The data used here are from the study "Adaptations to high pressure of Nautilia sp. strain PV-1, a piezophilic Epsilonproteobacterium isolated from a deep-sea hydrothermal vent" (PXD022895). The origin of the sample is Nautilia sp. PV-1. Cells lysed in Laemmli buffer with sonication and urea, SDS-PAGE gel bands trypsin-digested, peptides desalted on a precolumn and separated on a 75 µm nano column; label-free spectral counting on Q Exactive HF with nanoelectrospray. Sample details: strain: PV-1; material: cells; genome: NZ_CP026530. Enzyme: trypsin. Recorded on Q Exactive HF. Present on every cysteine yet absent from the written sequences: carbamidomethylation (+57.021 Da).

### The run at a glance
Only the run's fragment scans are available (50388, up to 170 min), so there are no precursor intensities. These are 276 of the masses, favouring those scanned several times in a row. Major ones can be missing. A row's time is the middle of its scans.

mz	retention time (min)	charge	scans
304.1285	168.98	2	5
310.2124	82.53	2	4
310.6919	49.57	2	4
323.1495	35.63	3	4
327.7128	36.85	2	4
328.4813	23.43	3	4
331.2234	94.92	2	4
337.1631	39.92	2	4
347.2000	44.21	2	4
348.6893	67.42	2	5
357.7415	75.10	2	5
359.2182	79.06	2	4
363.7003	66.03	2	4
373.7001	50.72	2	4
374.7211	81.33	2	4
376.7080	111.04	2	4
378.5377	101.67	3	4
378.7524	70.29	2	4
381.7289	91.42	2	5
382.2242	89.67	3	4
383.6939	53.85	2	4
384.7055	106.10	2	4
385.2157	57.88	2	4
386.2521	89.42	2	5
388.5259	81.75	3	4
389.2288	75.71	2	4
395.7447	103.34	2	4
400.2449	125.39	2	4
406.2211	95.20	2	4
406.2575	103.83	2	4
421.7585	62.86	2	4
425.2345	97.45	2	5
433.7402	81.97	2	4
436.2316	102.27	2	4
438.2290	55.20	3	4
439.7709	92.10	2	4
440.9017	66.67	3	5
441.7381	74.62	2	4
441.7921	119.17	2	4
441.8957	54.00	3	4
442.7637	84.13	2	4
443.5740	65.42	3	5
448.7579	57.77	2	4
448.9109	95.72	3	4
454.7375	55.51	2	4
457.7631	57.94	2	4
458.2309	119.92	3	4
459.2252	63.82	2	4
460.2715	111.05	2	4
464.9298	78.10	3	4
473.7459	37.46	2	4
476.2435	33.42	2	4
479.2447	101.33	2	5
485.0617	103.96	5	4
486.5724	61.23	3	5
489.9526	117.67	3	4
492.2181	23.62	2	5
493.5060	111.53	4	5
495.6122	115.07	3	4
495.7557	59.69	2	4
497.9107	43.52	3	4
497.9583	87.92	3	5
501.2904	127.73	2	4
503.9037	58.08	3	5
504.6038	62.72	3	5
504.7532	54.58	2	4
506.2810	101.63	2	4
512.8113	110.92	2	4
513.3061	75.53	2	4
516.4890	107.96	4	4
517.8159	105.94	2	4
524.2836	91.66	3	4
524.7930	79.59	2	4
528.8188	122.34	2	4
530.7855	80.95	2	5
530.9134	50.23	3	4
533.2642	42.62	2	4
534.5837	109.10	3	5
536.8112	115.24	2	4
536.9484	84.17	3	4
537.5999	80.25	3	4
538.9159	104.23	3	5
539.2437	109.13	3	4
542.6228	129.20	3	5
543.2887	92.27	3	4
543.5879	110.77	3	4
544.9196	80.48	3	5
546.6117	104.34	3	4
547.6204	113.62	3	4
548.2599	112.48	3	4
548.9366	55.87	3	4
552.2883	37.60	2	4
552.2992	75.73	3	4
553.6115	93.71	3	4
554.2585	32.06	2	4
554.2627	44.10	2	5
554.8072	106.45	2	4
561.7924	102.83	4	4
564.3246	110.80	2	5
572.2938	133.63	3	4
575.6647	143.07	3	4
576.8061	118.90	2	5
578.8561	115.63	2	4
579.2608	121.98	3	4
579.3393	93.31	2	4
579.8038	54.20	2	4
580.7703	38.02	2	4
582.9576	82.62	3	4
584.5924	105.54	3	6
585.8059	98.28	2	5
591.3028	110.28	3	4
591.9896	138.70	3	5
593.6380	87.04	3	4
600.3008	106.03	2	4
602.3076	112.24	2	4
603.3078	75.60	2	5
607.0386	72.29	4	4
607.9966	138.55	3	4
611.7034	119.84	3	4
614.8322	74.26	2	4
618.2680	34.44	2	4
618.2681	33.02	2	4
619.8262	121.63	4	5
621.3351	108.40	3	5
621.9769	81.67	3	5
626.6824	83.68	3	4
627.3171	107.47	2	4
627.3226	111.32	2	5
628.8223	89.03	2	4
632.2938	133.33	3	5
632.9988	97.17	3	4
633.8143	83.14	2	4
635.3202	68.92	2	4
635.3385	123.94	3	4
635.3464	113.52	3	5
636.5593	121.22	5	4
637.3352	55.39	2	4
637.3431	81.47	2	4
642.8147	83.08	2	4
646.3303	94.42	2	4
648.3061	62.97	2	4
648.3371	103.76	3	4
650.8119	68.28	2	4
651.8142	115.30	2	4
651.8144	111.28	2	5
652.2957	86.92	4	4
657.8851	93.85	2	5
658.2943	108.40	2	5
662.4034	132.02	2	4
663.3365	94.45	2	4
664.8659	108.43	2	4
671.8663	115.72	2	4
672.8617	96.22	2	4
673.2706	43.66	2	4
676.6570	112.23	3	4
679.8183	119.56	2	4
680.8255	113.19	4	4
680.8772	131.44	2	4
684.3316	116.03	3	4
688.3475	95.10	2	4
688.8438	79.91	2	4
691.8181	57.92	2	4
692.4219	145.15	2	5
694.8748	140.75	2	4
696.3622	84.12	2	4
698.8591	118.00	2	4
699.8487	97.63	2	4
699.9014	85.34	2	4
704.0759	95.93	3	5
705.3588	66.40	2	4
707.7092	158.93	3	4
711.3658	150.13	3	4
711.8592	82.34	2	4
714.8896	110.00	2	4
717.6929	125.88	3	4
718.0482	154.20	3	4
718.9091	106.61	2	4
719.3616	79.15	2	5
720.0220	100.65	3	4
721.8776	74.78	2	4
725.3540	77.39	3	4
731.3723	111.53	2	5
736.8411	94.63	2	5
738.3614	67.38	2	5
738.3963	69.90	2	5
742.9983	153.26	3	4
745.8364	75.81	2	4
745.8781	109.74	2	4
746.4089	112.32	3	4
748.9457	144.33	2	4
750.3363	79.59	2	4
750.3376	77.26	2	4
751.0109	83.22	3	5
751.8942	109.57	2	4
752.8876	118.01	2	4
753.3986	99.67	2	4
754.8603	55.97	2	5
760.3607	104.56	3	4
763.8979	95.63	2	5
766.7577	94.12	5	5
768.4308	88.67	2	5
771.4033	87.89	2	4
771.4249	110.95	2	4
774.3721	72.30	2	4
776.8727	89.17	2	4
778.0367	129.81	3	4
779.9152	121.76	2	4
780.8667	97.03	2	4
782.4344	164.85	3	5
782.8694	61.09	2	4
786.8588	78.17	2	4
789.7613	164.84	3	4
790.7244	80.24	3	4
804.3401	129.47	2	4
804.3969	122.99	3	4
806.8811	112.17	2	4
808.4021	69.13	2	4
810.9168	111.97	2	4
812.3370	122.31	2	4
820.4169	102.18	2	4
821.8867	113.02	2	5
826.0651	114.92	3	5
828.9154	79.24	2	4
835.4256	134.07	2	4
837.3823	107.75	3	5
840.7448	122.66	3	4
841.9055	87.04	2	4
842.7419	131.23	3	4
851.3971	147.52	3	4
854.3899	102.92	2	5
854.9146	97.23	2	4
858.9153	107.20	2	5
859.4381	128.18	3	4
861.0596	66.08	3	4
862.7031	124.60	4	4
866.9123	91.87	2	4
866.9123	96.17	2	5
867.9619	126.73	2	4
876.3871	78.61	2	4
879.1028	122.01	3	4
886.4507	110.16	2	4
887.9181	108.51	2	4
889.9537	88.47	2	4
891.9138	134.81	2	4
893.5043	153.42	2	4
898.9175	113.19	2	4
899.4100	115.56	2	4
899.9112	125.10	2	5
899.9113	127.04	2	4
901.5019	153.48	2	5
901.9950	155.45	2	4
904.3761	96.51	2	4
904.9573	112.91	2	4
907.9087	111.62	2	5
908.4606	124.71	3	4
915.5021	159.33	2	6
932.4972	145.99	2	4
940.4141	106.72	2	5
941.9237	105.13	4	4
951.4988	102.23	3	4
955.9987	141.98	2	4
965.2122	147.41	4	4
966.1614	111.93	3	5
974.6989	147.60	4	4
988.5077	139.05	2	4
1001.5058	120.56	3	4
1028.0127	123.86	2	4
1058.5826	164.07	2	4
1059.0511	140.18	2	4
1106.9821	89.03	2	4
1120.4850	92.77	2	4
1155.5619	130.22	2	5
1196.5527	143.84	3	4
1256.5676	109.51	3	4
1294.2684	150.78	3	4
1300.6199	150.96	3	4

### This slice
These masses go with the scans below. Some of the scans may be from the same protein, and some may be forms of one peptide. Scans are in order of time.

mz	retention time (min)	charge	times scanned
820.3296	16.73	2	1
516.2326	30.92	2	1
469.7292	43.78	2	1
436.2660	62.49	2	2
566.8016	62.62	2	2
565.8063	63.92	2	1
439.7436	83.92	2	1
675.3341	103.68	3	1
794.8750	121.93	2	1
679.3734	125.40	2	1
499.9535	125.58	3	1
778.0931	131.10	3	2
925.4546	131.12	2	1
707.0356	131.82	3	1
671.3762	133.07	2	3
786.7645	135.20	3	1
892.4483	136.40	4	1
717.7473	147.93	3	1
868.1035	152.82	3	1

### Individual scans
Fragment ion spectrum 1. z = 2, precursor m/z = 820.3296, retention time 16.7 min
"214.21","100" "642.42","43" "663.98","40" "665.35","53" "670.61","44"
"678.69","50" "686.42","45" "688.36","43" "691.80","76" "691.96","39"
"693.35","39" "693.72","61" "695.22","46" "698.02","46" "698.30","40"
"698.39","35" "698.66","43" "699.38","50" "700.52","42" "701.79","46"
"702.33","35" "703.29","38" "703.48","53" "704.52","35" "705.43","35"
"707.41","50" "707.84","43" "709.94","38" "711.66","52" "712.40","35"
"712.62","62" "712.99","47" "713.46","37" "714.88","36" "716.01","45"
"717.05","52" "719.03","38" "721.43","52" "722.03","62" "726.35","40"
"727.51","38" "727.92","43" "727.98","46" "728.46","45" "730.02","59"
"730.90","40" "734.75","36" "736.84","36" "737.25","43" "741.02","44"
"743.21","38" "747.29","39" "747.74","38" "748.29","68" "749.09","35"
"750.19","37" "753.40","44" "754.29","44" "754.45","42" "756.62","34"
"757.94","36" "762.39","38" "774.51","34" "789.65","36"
Rank 1: none found

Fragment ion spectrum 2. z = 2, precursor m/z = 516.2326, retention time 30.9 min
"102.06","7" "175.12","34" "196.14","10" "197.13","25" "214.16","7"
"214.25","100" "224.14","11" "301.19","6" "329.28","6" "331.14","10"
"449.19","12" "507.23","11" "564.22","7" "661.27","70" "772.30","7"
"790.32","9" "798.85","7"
Rank 1: QLEPDCNR (confident)
Protein: Thiamine-binding protein domain-containing protein (NAMH_0933, B9L9M7, Nautilia profundicola)
Labelled peaks: 661.27 is y5; 175.12 is y1; 449.19 is y3; 507.23 is precursor-H2O²⁺; 224.14 is b2-H2O; 331.14 is y5²⁺; 790.32 is y6; 214.16 is a2; 772.30 is y6-H2O; 564.22 is y4; 102.06 is immonium E

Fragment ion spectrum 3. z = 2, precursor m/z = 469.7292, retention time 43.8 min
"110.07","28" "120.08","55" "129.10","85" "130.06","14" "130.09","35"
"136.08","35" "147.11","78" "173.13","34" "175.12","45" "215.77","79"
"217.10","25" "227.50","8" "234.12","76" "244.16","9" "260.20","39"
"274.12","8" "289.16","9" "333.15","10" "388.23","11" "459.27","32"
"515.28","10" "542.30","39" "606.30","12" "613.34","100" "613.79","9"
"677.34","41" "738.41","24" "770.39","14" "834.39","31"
Rank 1: NFAM(ox)AVNR (probable)
Protein: 4-hydroxybenzoate polyprenyltransferase (NAMH_1410, B9L614, Nautilia profundicola)
Labelled peaks: 613.34 is y6-CH4SO; 234.12 is a2; 120.08 is immonium F; 175.12 is y1; 677.34 is y6; 542.30 is y5-CH4SO; 459.27 is y4; 606.30 is y5; 388.23 is y3; 333.15 is b3; 289.16 is y2

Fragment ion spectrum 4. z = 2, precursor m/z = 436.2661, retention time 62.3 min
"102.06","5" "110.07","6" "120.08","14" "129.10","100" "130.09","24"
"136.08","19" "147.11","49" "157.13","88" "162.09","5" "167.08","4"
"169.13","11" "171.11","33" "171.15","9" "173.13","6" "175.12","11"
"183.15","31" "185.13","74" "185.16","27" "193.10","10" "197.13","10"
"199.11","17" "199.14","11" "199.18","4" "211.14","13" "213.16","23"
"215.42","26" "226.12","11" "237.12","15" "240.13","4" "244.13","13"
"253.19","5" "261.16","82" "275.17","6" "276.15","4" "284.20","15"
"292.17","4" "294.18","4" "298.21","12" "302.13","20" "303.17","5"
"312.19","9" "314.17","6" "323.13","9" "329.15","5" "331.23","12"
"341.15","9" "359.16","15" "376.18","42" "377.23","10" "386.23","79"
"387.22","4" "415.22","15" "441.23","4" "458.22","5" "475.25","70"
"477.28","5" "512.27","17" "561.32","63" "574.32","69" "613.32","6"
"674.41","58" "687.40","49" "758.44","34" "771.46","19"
Rank 1: LAIVVDNK (confident)
Protein: Protein translocase subunit SecD (secD, B9L684, Nautilia profundicola)
Labelled peaks: 129.10 is y1-H2O; 157.13 is a2; 261.16 is y2; 185.13 is b2; 475.25 is y4; 574.32 is y5; 687.40 is y6; 147.11 is y1; 376.18 is y3; 758.44 is y7; 185.16 is int. IV-CO; 130.09 is y1-NH3; 213.16 is int. IV; 359.16 is y3-NH3; 284.20 is int. AIV; 244.13 is y2-NH3; 298.21 is b3; 199.14 is int. VV; 171.15 is int. VV-CO; 314.17 is int. VVD; 329.15 is int. VDN; 458.22 is y4-NH3

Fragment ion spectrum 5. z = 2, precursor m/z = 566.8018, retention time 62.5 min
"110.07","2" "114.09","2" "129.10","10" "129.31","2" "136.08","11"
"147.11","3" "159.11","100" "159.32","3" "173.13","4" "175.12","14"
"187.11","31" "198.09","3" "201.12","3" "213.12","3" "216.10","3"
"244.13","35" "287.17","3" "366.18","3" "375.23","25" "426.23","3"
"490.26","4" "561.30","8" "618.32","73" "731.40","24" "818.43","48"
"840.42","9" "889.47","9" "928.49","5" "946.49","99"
Rank 1: SVGASLGADSIR (confident)
Protein: Protein translocase subunit SecD (secD, B9L684, Nautilia profundicola)
Labelled peaks: 159.11 is a2; 946.49 is y10; 618.32 is y6; 818.43 is y8; 244.13 is b3; 187.11 is b2; 375.23 is y3; 731.40 is y7; 175.12 is y1; 889.47 is y9; 561.30 is y5; 928.49 is y10-H2O; 490.26 is y4; 173.13 is int. SL-CO; 201.12 is int. SL; 216.10 is int. GAS; 198.09 is int. GAS-H2O

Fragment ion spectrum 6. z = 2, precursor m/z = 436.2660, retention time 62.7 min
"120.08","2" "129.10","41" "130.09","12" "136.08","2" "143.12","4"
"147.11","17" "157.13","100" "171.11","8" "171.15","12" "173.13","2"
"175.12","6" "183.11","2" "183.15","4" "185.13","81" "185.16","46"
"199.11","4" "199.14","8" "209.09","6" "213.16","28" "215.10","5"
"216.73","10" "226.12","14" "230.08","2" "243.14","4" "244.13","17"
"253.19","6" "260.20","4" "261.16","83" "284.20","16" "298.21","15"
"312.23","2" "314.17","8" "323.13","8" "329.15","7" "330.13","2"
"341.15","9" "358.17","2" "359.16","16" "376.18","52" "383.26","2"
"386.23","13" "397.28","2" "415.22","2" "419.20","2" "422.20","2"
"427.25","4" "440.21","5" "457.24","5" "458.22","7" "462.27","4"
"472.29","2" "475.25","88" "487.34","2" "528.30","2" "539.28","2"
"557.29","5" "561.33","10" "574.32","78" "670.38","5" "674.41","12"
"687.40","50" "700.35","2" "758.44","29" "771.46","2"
The same precursor as scan 4 and at about the same time. Recurring here: that scan's b3, y1, y2, y3, y4, y5, y6 and y7.
Rank 1: LAIVVDNK (confident)
Protein: Protein translocase subunit SecD (secD, B9L684, Nautilia profundicola)
Labelled peaks: 157.13 is a2; 475.25 is y4; 261.16 is y2; 185.13 is b2; 574.32 is y5; 376.18 is y3; 687.40 is y6; 185.16 is int. IV-CO; 129.10 is y1-H2O; 758.44 is y7; 213.16 is int. IV; 147.11 is y1; 244.13 is y2-NH3; 284.20 is int. AIV; 359.16 is y3-NH3; 298.21 is b3; 171.15 is int. VV-CO; 130.09 is y1-NH3; 199.14 is int. VV; 314.17 is int. VVD; 329.15 is int. VDN; 458.22 is y4-NH3; 215.10 is int. VD; 557.29 is y5-NH3; 670.38 is y6-NH3; 457.24 is y4-H2O; 243.14 is y2-H2O; 427.25 is int. IVVD; 358.17 is y3-H2O; 312.23 is int. IVV; 230.08 is int. DN; 397.28 is b4; 383.26 is int. AIVV

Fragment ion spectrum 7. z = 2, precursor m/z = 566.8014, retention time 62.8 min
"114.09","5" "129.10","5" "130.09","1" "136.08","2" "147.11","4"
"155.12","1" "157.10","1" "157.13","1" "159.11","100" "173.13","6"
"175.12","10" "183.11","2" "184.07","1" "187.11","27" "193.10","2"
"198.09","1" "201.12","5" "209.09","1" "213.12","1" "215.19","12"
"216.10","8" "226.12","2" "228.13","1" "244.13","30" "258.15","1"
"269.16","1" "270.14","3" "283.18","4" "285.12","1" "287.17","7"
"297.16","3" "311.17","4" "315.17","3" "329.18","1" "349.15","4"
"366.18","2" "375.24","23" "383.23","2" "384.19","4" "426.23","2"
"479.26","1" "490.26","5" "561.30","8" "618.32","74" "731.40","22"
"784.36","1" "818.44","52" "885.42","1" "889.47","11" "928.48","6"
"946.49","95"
Same precursor as scan 5 and at about the same time. Recurring here: that scan's y3, y4, y5, y6, y7, y8, y9 and y10.
Rank 1: SVGASLGADSIR (confident)
Protein: Protein translocase subunit SecD (secD, B9L684, Nautilia profundicola)
Labelled peaks: 159.11 is a2; 946.49 is y10; 618.32 is y6; 818.44 is y8; 244.13 is b3; 187.11 is b2; 375.24 is y3; 731.40 is y7; 889.47 is y9; 175.12 is y1; 561.30 is y5; 216.10 is int. GAS; 287.17 is a4; 928.48 is y10-H2O; 173.13 is int. SL-CO; 201.12 is int. SL; 129.10 is int. VG-CO; 490.26 is y4; 384.19 is b5-H2O; 315.17 is b4; 297.16 is b4-H2O; 226.12 is b3-H2O; 183.11 is int. SL-H2O; 157.10 is int. VG; 198.09 is int. GAS-H2O; 258.15 is int. SLG; 228.13 is int. VGA; 329.18 is int. GASL

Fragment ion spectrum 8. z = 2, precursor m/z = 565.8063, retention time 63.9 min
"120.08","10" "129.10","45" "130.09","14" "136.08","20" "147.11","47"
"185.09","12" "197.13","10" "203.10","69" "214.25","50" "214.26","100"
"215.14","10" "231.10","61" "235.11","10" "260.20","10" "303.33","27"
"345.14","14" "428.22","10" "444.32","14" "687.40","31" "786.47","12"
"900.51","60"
Rank 1: no reliable match

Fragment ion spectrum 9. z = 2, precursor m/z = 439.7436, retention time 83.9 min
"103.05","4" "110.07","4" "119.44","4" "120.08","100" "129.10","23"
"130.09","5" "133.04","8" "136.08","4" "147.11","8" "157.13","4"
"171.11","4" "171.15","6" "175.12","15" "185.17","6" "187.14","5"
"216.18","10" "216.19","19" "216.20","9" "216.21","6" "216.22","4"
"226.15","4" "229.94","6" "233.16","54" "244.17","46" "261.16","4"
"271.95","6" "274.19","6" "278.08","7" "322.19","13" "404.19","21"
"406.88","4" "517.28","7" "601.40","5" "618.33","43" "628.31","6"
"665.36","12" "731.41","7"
Rank 1: FLTLCPK (confident)
Protein: Carbon monoxide-induced hydrogenase, iron-sulfur cluster-binding subunit (NAMH_1059, B9LA00, Nautilia profundicola)
Labelled peaks: 120.08 is immonium F; 233.16 is a2; 244.17 is y2; 618.33 is y5; 129.10 is y1-H2O; 404.19 is y3; 133.04 is immonium C(cam); 147.11 is y1; 731.41 is y6; 517.28 is y4; 130.09 is y1-NH3; 261.16 is b2; 226.15 is y2-H2O

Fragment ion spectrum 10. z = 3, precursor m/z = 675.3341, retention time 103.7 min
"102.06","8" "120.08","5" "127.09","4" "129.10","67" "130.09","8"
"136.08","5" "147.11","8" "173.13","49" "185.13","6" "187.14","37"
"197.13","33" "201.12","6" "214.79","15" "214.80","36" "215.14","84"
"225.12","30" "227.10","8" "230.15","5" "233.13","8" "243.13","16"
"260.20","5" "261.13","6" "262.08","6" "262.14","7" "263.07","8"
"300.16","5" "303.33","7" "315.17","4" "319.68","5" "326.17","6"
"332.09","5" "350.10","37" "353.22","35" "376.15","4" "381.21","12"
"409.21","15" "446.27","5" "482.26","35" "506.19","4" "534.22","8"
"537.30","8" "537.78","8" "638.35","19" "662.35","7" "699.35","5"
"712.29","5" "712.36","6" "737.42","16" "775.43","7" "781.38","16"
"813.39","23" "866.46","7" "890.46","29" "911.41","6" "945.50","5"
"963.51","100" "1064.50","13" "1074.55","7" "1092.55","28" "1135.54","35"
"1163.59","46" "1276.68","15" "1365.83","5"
Rank 1: unassigned

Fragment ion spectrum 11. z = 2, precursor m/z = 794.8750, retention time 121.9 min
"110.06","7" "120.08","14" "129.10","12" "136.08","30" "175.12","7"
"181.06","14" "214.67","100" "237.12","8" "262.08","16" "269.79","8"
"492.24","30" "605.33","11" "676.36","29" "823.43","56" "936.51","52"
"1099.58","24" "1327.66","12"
Rank 1: NM(ox)NNYLFAITSER (confident)
Protein: Uncharacterized protein (NAMH_1050, B9L9Z1, Nautilia profundicola)
Labelled peaks: 823.43 is y7; 936.51 is y8; 492.24 is y4; 136.08 is immonium Y; 676.36 is y6; 1099.58 is y9; 262.08 is b2; 120.08 is immonium F; 1327.66 is y11; 605.33 is y5; 175.12 is y1

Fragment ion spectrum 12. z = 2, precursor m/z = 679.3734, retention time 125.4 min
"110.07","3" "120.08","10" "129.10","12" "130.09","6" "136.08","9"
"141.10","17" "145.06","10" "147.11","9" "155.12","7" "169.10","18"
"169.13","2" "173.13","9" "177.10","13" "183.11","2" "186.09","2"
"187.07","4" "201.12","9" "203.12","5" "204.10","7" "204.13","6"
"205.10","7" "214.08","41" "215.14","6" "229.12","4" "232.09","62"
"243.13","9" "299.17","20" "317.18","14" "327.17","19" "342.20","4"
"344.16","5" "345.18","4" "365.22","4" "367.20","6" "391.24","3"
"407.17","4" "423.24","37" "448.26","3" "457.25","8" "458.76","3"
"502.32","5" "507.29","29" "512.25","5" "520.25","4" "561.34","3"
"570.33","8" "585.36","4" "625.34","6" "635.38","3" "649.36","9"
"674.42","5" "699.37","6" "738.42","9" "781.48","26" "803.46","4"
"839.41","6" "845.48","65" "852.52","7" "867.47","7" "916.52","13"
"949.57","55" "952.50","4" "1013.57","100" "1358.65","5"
Rank 1: SGSLPAPVM(ox)LLEK (confident)
Protein: Protein translocase subunit SecD (secD, B9L684, Nautilia profundicola)
Labelled peaks: 1013.57 is y9; 845.48 is y7; 232.09 is b3; 949.57 is y9-CH4SO; 214.08 is b3-H2O; 423.24 is y7²⁺; 507.29 is y9²⁺; 781.48 is y7-CH4SO; 327.17 is b4-H2O; 169.10 is int. PA; 141.10 is int. PA-CO; 317.18 is a4; 916.52 is y8; 129.10 is y1-H2O; 145.06 is b2; 201.12 is int. SL; 147.11 is y1; 173.13 is int. SL-CO; 243.13 is int. LE; 649.36 is y5; 457.25 is int. PVM(ox)L; 570.33 is int. PVM(ox)LL; 204.10 is a3; 852.52 is y8-CH4SO; 625.34 is int. PAPVM(ox)L; 215.14 is int. LE-CO; 699.37 is int. PVM(ox)LLE; 130.09 is y1-NH3; 344.16 is int. PVM(ox); 502.32 is y4; 512.25 is int. PAPVM(ox); 365.22 is int. PAPV; 585.36 is y5-CH4SO; 345.18 is b4; 458.76 is y8²⁺; 391.24 is y7-CH4SO²⁺; 183.11 is int. SL-H2O

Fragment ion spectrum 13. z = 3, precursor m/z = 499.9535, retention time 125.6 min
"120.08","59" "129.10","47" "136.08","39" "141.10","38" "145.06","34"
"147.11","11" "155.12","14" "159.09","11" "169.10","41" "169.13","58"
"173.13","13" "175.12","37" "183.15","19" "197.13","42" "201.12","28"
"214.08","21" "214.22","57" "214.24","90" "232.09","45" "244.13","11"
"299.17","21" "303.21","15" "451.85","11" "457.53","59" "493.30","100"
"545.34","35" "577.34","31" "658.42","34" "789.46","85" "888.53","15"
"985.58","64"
Compared with scan 12, the neutral mass is about 140.11 Da heavier. Shared peaks include scan 12's b2 and b3. Moved by the same mass, divided by the ion's charge: scan 12's y5 to 789.46 (y6 here), y7 to 985.58 (y8 here), y7²⁺ to 493.30 (y8²⁺ here), y9²⁺ to 577.34 (y10²⁺ here).
Rank 1: SGSLPAPVMLLEKR (confident)
Protein: Protein translocase subunit SecD (secD, B9L684, Nautilia profundicola)
Labelled peaks: 493.30 is y8²⁺; 789.46 is y6; 985.58 is y8; 169.13 is int. PV-CO; 232.09 is b3; 197.13 is int. PV; 169.10 is int. PA; 141.10 is int. PA-CO; 175.12 is y1; 545.34 is y4; 658.42 is y5; 145.06 is b2; 577.34 is y10²⁺; 201.12 is int. SL; 214.08 is b3-H2O; 888.53 is y7; 303.21 is y2; 173.13 is int. SL-CO

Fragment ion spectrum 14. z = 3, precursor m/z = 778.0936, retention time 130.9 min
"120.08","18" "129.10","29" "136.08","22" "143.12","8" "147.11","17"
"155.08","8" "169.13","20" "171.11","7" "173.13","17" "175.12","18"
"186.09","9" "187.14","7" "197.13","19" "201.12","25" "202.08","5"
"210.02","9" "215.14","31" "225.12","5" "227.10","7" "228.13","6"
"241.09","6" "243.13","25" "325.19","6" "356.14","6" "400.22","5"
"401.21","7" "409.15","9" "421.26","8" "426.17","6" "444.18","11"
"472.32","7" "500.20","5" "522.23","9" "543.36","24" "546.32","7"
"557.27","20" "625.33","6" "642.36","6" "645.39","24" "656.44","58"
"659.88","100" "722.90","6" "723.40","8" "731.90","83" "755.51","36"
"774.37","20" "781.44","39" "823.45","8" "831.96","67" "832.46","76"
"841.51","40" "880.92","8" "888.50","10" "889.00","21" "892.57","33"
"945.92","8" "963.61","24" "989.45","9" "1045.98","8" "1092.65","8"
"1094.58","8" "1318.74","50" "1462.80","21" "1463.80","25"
Rank 1: IGGGSGQITVGSPEEAHVLAIALR (confident)
Protein: Protein translocase subunit SecD (secD, B9L684, Nautilia profundicola)
Labelled peaks: 659.88 is y12²⁺; 731.90 is y14²⁺; 832.46 is y16²⁺ iso1; 831.96 is y16²⁺; 656.44 is y6; 1318.74 is y12; 781.44 is y15²⁺; 755.51 is y7; 892.57 is y8; 215.14 is int. IT; 1463.80 is y14 iso1; 201.12 is int. TV; 963.61 is y9; 543.36 is y5; 1462.80 is y14; 557.27 is b7; 197.13 is int. IT-H2O; 175.12 is y1; 173.13 is int. TV-CO; 888.50 is y17²⁺; 186.09 is int. GQ; 1092.65 is y10; 723.40 is y14-H2O²⁺ iso1; 143.12 is a2; 823.45 is y16-NH3²⁺; 171.11 is b2; 187.14 is int. IT-CO; 472.32 is y4; 227.10 is int. PE; 722.90 is y14-H2O²⁺; 228.13 is b3; 356.14 is int. PEE; 400.22 is int. GQIT; 202.08 is int. GGS

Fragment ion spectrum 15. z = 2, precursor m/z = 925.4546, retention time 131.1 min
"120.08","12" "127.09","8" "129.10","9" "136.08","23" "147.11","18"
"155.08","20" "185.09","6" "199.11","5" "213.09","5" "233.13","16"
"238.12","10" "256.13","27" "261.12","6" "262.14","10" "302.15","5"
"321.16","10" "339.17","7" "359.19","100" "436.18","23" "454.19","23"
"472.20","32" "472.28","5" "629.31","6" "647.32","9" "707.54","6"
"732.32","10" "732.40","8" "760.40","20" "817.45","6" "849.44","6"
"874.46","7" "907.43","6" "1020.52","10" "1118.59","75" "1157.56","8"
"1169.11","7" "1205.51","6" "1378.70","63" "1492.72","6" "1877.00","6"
Rank 1: GPTTDPYPFGPTFIPDK (confident)
Protein: Carbon monoxide-induced hydrogenase, iron-sulfur cluster-binding subunit (NAMH_1059, B9LA00, Nautilia profundicola)
Labelled peaks: 359.19 is y3; 1118.59 is y10; 1378.70 is y12; 472.20 is b5; 256.13 is b3; 454.19 is b5-H2O; 136.08 is immonium Y; 155.08 is b2; 147.11 is y1; 233.13 is int. PY-CO; 120.08 is immonium F; 732.32 is b7; 238.12 is b3-H2O; 262.14 is y2; 647.32 is int. PFGPTF; 129.10 is y1-H2O; 127.09 is a2; 874.46 is y8; 339.17 is b4-H2O; 817.45 is y7; 185.09 is int. DP-CO; 261.12 is int. PY; 302.15 is int. PFG; 472.28 is y4; 213.09 is int. DP; 199.11 is int. PT

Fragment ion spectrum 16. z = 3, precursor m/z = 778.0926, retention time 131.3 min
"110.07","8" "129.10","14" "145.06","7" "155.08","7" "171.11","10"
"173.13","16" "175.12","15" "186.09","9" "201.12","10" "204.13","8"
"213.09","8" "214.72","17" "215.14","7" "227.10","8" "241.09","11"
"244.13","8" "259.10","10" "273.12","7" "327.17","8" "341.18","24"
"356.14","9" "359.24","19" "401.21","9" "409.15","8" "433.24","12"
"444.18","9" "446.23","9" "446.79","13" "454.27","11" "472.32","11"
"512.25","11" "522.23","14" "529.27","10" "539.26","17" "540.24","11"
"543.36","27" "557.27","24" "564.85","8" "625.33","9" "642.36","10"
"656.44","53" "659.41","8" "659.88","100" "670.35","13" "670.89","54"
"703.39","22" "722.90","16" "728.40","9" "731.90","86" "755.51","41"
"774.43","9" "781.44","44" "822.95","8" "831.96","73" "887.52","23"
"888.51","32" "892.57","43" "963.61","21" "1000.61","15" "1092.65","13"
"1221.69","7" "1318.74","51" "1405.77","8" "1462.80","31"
Same precursor as scan 14 and at about the same time. The peaks in common include that scan's y10, y12, y12²⁺, y14, y14²⁺, y15²⁺, y16²⁺ and y17²⁺.
Rank 1: IGGGSGQITVGSPEEAHVLAIALR (confident)
Protein: Protein translocase subunit SecD (secD, B9L684, Nautilia profundicola)
Labelled peaks: 659.88 is y12²⁺; 731.90 is y14²⁺; 831.96 is y16²⁺; 656.44 is y6; 1318.74 is y12; 781.44 is y15²⁺; 892.57 is y8; 755.51 is y7; 888.51 is y17²⁺; 1462.80 is y14; 543.36 is y5; 557.27 is b7; 341.18 is int. VGSP; 703.39 is y13²⁺; 963.61 is y9; 359.24 is y3; 539.26 is b7-H2O; 173.13 is int. TV-CO; 722.90 is y14-H2O²⁺; 175.12 is y1; 670.35 is b8; 1092.65 is y10; 446.79 is y8²⁺; 540.24 is b7-NH3; 472.32 is y4; 201.12 is int. TV; 259.10 is int. GGGS; 171.11 is b2; 642.36 is a8; 529.27 is a7; 186.09 is int. GQ; 356.14 is int. PEE; 1405.77 is y13; 227.10 is int. PE; 822.95 is y16-H2O²⁺; 110.07 is immonium H; 244.13 is int. VGS; 273.12 is int. SGQ; 215.14 is int. IT; 1221.69 is y11; 145.06 is int. GS

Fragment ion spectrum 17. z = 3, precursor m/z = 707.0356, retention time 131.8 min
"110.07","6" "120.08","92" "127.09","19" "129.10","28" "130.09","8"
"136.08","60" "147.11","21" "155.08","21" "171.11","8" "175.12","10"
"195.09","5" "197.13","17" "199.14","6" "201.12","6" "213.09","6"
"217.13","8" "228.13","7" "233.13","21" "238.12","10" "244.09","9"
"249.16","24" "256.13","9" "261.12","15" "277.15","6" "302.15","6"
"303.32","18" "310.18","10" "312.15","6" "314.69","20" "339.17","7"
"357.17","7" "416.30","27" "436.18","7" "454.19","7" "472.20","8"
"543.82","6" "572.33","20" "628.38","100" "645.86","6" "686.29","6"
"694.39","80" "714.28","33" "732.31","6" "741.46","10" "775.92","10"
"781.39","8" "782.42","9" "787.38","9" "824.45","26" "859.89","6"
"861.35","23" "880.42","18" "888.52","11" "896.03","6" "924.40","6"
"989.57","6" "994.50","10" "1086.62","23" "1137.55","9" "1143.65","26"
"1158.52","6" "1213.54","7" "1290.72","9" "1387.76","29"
Against scan 15, the neutral mass is about 269.19 Da heavier. Recurring here: that scan's b2, b3, b5 and b7. Moved by the same mass: that scan's y1 to 416.30 (y3 here), y3 to 628.38 (y5 here), y4 to 741.46 (y6 here), y7 to 1086.62 (y9 here), y8 to 1143.65 (y10 here).
Rank 1: GPTTDPYPFGPTFIPDKLR (confident)
Protein: Carbon monoxide-induced hydrogenase, iron-sulfur cluster-binding subunit (NAMH_1059, B9LA00, Nautilia profundicola)
Labelled peaks: 628.38 is y5; 120.08 is immonium F; 694.39 is y12²⁺; 136.08 is immonium Y; 1387.76 is y12; 416.30 is y3; 1143.65 is y10; 824.45 is y14²⁺; 1086.62 is y9; 155.08 is b2; 233.13 is int. PY-CO; 572.33 is y10²⁺; 314.69 is y5²⁺; 127.09 is a2; 261.12 is int. PY; 888.52 is y7; 775.92 is y13²⁺; 238.12 is b3-H2O; 741.46 is y6; 175.12 is y1; 1290.72 is y11; 256.13 is b3; 472.20 is b5; 339.17 is b4-H2O; 228.13 is a3; 454.19 is b5-H2O; 357.17 is b4; 1213.54 is b12-H2O; 732.31 is b7; 302.15 is int. PFG; 989.57 is y8; 543.82 is y9²⁺; 645.86 is y11²⁺; 213.09 is int. DP

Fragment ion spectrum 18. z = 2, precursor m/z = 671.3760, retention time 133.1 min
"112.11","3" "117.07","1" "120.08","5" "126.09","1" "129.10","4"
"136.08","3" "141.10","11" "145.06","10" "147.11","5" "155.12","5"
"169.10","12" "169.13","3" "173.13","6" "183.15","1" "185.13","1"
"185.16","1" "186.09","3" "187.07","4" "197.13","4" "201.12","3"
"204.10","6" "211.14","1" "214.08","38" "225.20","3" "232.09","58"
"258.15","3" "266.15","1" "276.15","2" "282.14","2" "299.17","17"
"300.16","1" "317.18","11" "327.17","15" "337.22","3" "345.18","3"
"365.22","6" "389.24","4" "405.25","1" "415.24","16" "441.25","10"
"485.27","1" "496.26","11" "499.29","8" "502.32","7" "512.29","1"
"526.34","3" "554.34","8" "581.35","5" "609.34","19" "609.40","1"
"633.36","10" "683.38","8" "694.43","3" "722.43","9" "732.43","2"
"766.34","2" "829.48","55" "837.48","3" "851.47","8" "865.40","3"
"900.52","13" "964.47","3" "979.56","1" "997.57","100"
Against scan 12, this peptide measures about 15.99 Da lighter. The peaks in common include that scan's b2, b3, b4, y1 and y4. Shifted by that mass, divided by the ion's charge: scan 12's y5 to 633.36, y7 to 829.48, y7²⁺ to 415.24, y8 to 900.52, y9 to 997.57.
Rank 1: SGSLPAPVMLLEK (confident)
Protein: Protein translocase subunit SecD (secD, B9L684, Nautilia profundicola)
Labelled peaks: 997.57 is y9; 232.09 is b3; 829.48 is y7; 214.08 is b3-H2O; 609.34 is int. PAPVML; 415.24 is y7²⁺; 327.17 is b4-H2O; 900.52 is y8; 169.10 is int. PA; 141.10 is int. PA-CO; 496.26 is int. PAPVM; 317.18 is a4; 441.25 is int. PVML; 145.06 is b2; 633.36 is y5; 499.29 is y9²⁺; 554.34 is int. PVMLL; 683.38 is int. PVMLLE; 502.32 is y4; 204.10 is a3; 365.22 is int. PAPV; 173.13 is int. SL-CO; 147.11 is y1; 197.13 is int. PV; 129.10 is y1-H2O; 389.24 is y3; 345.18 is b4; 169.13 is int. PV-CO; 201.12 is int. SL; 258.15 is y2-H2O; 732.43 is y6; 276.15 is y2; 979.56 is y9-H2O; 211.14 is int. LP; 117.07 is a2; 266.15 is int. PAP; 183.15 is int. LP-CO

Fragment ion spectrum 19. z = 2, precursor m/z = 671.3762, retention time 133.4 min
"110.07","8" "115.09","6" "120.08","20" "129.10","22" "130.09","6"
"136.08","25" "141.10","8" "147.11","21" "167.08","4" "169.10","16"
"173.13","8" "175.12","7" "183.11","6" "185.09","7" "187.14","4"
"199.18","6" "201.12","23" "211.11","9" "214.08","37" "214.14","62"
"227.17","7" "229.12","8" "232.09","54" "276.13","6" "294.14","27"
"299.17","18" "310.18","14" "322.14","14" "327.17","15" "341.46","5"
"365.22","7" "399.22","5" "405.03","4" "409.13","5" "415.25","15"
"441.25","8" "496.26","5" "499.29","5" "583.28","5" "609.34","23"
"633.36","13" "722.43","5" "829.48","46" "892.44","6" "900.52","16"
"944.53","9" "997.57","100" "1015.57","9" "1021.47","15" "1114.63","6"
The same precursor as scan 18 and at about the same time. Shared peaks include that scan's b3, y1, y5, y7, y7²⁺, y8, y9 and y9²⁺.
Rank 1: SGSLPAPVMLLEK (confident)
Protein: Protein translocase subunit SecD (secD, B9L684, Nautilia profundicola)
Labelled peaks: 997.57 is y9; 232.09 is b3; 829.48 is y7; 214.08 is b3-H2O; 201.12 is int. SL; 609.34 is int. PAPVML; 129.10 is y1-H2O; 147.11 is y1; 169.10 is int. PA; 900.52 is y8; 327.17 is b4-H2O; 415.25 is y7²⁺; 633.36 is y5; 141.10 is int. PA-CO; 173.13 is int. SL-CO; 441.25 is int. PVML; 227.17 is int. LL; 365.22 is int. PAPV; 199.18 is int. LL-CO; 130.09 is y1-NH3; 183.11 is int. SL-H2O; 496.26 is int. PAPVM; 499.29 is y9²⁺

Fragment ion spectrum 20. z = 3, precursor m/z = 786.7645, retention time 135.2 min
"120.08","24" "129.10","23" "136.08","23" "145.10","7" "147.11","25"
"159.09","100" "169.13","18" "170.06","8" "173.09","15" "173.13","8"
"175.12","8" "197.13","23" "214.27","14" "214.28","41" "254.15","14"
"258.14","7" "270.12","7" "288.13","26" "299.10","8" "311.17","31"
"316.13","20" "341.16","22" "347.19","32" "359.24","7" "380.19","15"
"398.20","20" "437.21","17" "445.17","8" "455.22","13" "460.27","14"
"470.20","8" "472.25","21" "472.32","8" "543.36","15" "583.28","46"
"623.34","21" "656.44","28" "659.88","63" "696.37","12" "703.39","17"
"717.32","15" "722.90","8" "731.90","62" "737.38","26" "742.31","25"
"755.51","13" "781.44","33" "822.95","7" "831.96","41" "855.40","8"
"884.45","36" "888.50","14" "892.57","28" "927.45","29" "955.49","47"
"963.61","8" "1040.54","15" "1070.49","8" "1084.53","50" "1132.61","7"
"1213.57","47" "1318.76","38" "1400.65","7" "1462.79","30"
Relative to scan 14, the neutral mass is about 26.01 Da heavier. Shared peaks include scan 14's y9, y12, y12²⁺, y14, y14²⁺, y15²⁺, y16²⁺ and y17²⁺. Shifted by that mass: scan 14's b2 to 197.13, b3 to 254.15, b7 to 583.28.
Rank 1: (+26)-IGGGSGQITVGSPEEAHVLAIALR (probable)
Protein: Protein translocase subunit SecD (secD, B9L684, Nautilia profundicola)
Labelled peaks: 659.88 is y12²⁺; 731.90 is y14²⁺; 583.28 is b7; 831.96 is y16²⁺; 1318.76 is y12; 781.44 is y15²⁺; 311.17 is b4; 1462.79 is y14; 892.57 is y8; 656.44 is y6; 197.13 is b2; 398.20 is b5; 169.13 is a2; 703.39 is y13²⁺; 437.21 is b6-H2O; 543.36 is y5; 380.19 is b5-H2O; 1040.54 is b12; 888.50 is y17²⁺; 254.15 is b3; 455.22 is b6; 755.51 is y7; 696.37 is b8; 722.90 is y14-H2O²⁺; 175.12 is y1; 472.32 is y4; 963.61 is y9; 359.24 is y3; 258.14 is int. TVG; 822.95 is y16-H2O²⁺

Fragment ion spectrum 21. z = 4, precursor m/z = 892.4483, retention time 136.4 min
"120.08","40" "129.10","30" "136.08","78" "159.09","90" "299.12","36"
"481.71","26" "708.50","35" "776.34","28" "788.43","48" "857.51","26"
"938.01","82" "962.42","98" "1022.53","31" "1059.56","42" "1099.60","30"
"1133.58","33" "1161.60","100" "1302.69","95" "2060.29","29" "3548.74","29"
Rank 1: unidentified

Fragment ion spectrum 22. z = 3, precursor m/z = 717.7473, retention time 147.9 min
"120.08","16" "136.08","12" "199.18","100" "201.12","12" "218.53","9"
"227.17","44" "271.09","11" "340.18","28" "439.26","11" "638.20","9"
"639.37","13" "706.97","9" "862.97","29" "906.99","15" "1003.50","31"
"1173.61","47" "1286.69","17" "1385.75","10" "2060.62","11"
Rank 1: LIISPLEVLGLNADADKLEK (probable)
Protein: Flagellar Assembly Protein A N-terminal region domain-containing protein (NAMH_0947, B9L9P1, Nautilia profundicola)
Labelled peaks: 199.18 is a2; 1173.61 is y11; 227.17 is b2; 1003.50 is y9; 862.97 is y16²⁺; 340.18 is int. PLE; 1286.69 is y12; 201.12 is int. IS; 1385.75 is y13

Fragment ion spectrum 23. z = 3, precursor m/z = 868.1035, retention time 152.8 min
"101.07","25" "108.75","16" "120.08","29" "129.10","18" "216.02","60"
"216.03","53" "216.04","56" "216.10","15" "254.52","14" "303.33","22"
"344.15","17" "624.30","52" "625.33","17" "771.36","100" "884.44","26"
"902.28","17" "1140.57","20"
Rank 1: TNQPAIFFTLNSQGAQIFGDFTGK (probable)
Protein: Protein translocase subunit SecD (secD, B9L684, Nautilia profundicola)
Labelled peaks: 771.36 is y7; 624.30 is y6; 120.08 is immonium F; 884.44 is y8; 101.07 is immonium Q; 1140.57 is y11; 129.10 is y1-H2O; 344.15 is b3; 625.33 is b6; 216.10 is b2

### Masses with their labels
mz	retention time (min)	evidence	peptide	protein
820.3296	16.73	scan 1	unknown	-
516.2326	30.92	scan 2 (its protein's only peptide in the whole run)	QLEPDCNR	Thiamine-binding protein domain-containing protein (B9L9M7) (rests on one peptide)
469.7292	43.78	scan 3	NFAM(ox)AVNR	4-hydroxybenzoate polyprenyltransferase (B9L614)
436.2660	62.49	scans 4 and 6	LAIVVDNK	secD
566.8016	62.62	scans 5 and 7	SVGASLGADSIR	secD
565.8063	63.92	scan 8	unknown	-
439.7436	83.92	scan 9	FLTLCPK	Carbon monoxide-induced hydrogenase, iron-sulfur cluster-binding subunit (B9LA00)
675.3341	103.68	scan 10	unknown	-
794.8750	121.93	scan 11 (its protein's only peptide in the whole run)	NM(ox)NNYLFAITSER	Uncharacterized protein (B9L9Z1) (rests on one peptide)
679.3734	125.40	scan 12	SGSLPAPVM(ox)LLEK	secD
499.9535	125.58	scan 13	SGSLPAPVMLLEKR	secD
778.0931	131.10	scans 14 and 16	IGGGSGQITVGSPEEAHVLAIALR	secD
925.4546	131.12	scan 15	GPTTDPYPFGPTFIPDK	Carbon monoxide-induced hydrogenase, iron-sulfur cluster-binding subunit (B9LA00)
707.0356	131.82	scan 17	GPTTDPYPFGPTFIPDKLR	Carbon monoxide-induced hydrogenase, iron-sulfur cluster-binding subunit (B9LA00)
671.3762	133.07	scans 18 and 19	SGSLPAPVMLLEK	secD
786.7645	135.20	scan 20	(+26)-IGGGSGQITVGSPEEAHVLAIALR	secD
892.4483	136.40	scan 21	unknown	-
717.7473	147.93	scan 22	LIISPLEVLGLNADADKLEK	Flagellar Assembly Protein A N-terminal region domain-containing protein (B9L9P1)
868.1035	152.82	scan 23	TNQPAIFFTLNSQGAQIFGDFTGK	secD

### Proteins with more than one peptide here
- Scans 4, 5, 6, 7, 12, 13, 14, 16, 18, 19, 20 and 23: 6 peptides of Protein translocase subunit SecD (secD, B9L684, Nautilia profundicola). These scans cover residues 254-277, 283-290 and 301-350 of its 518 residues.
- Scans 9, 15 and 17: 3 peptides of Carbon monoxide-induced hydrogenase, iron-sulfur cluster-binding subunit (NAMH_1059, B9LA00, Nautilia profundicola). These scans cover residues 15-33 and 149-155 of its 167 residues.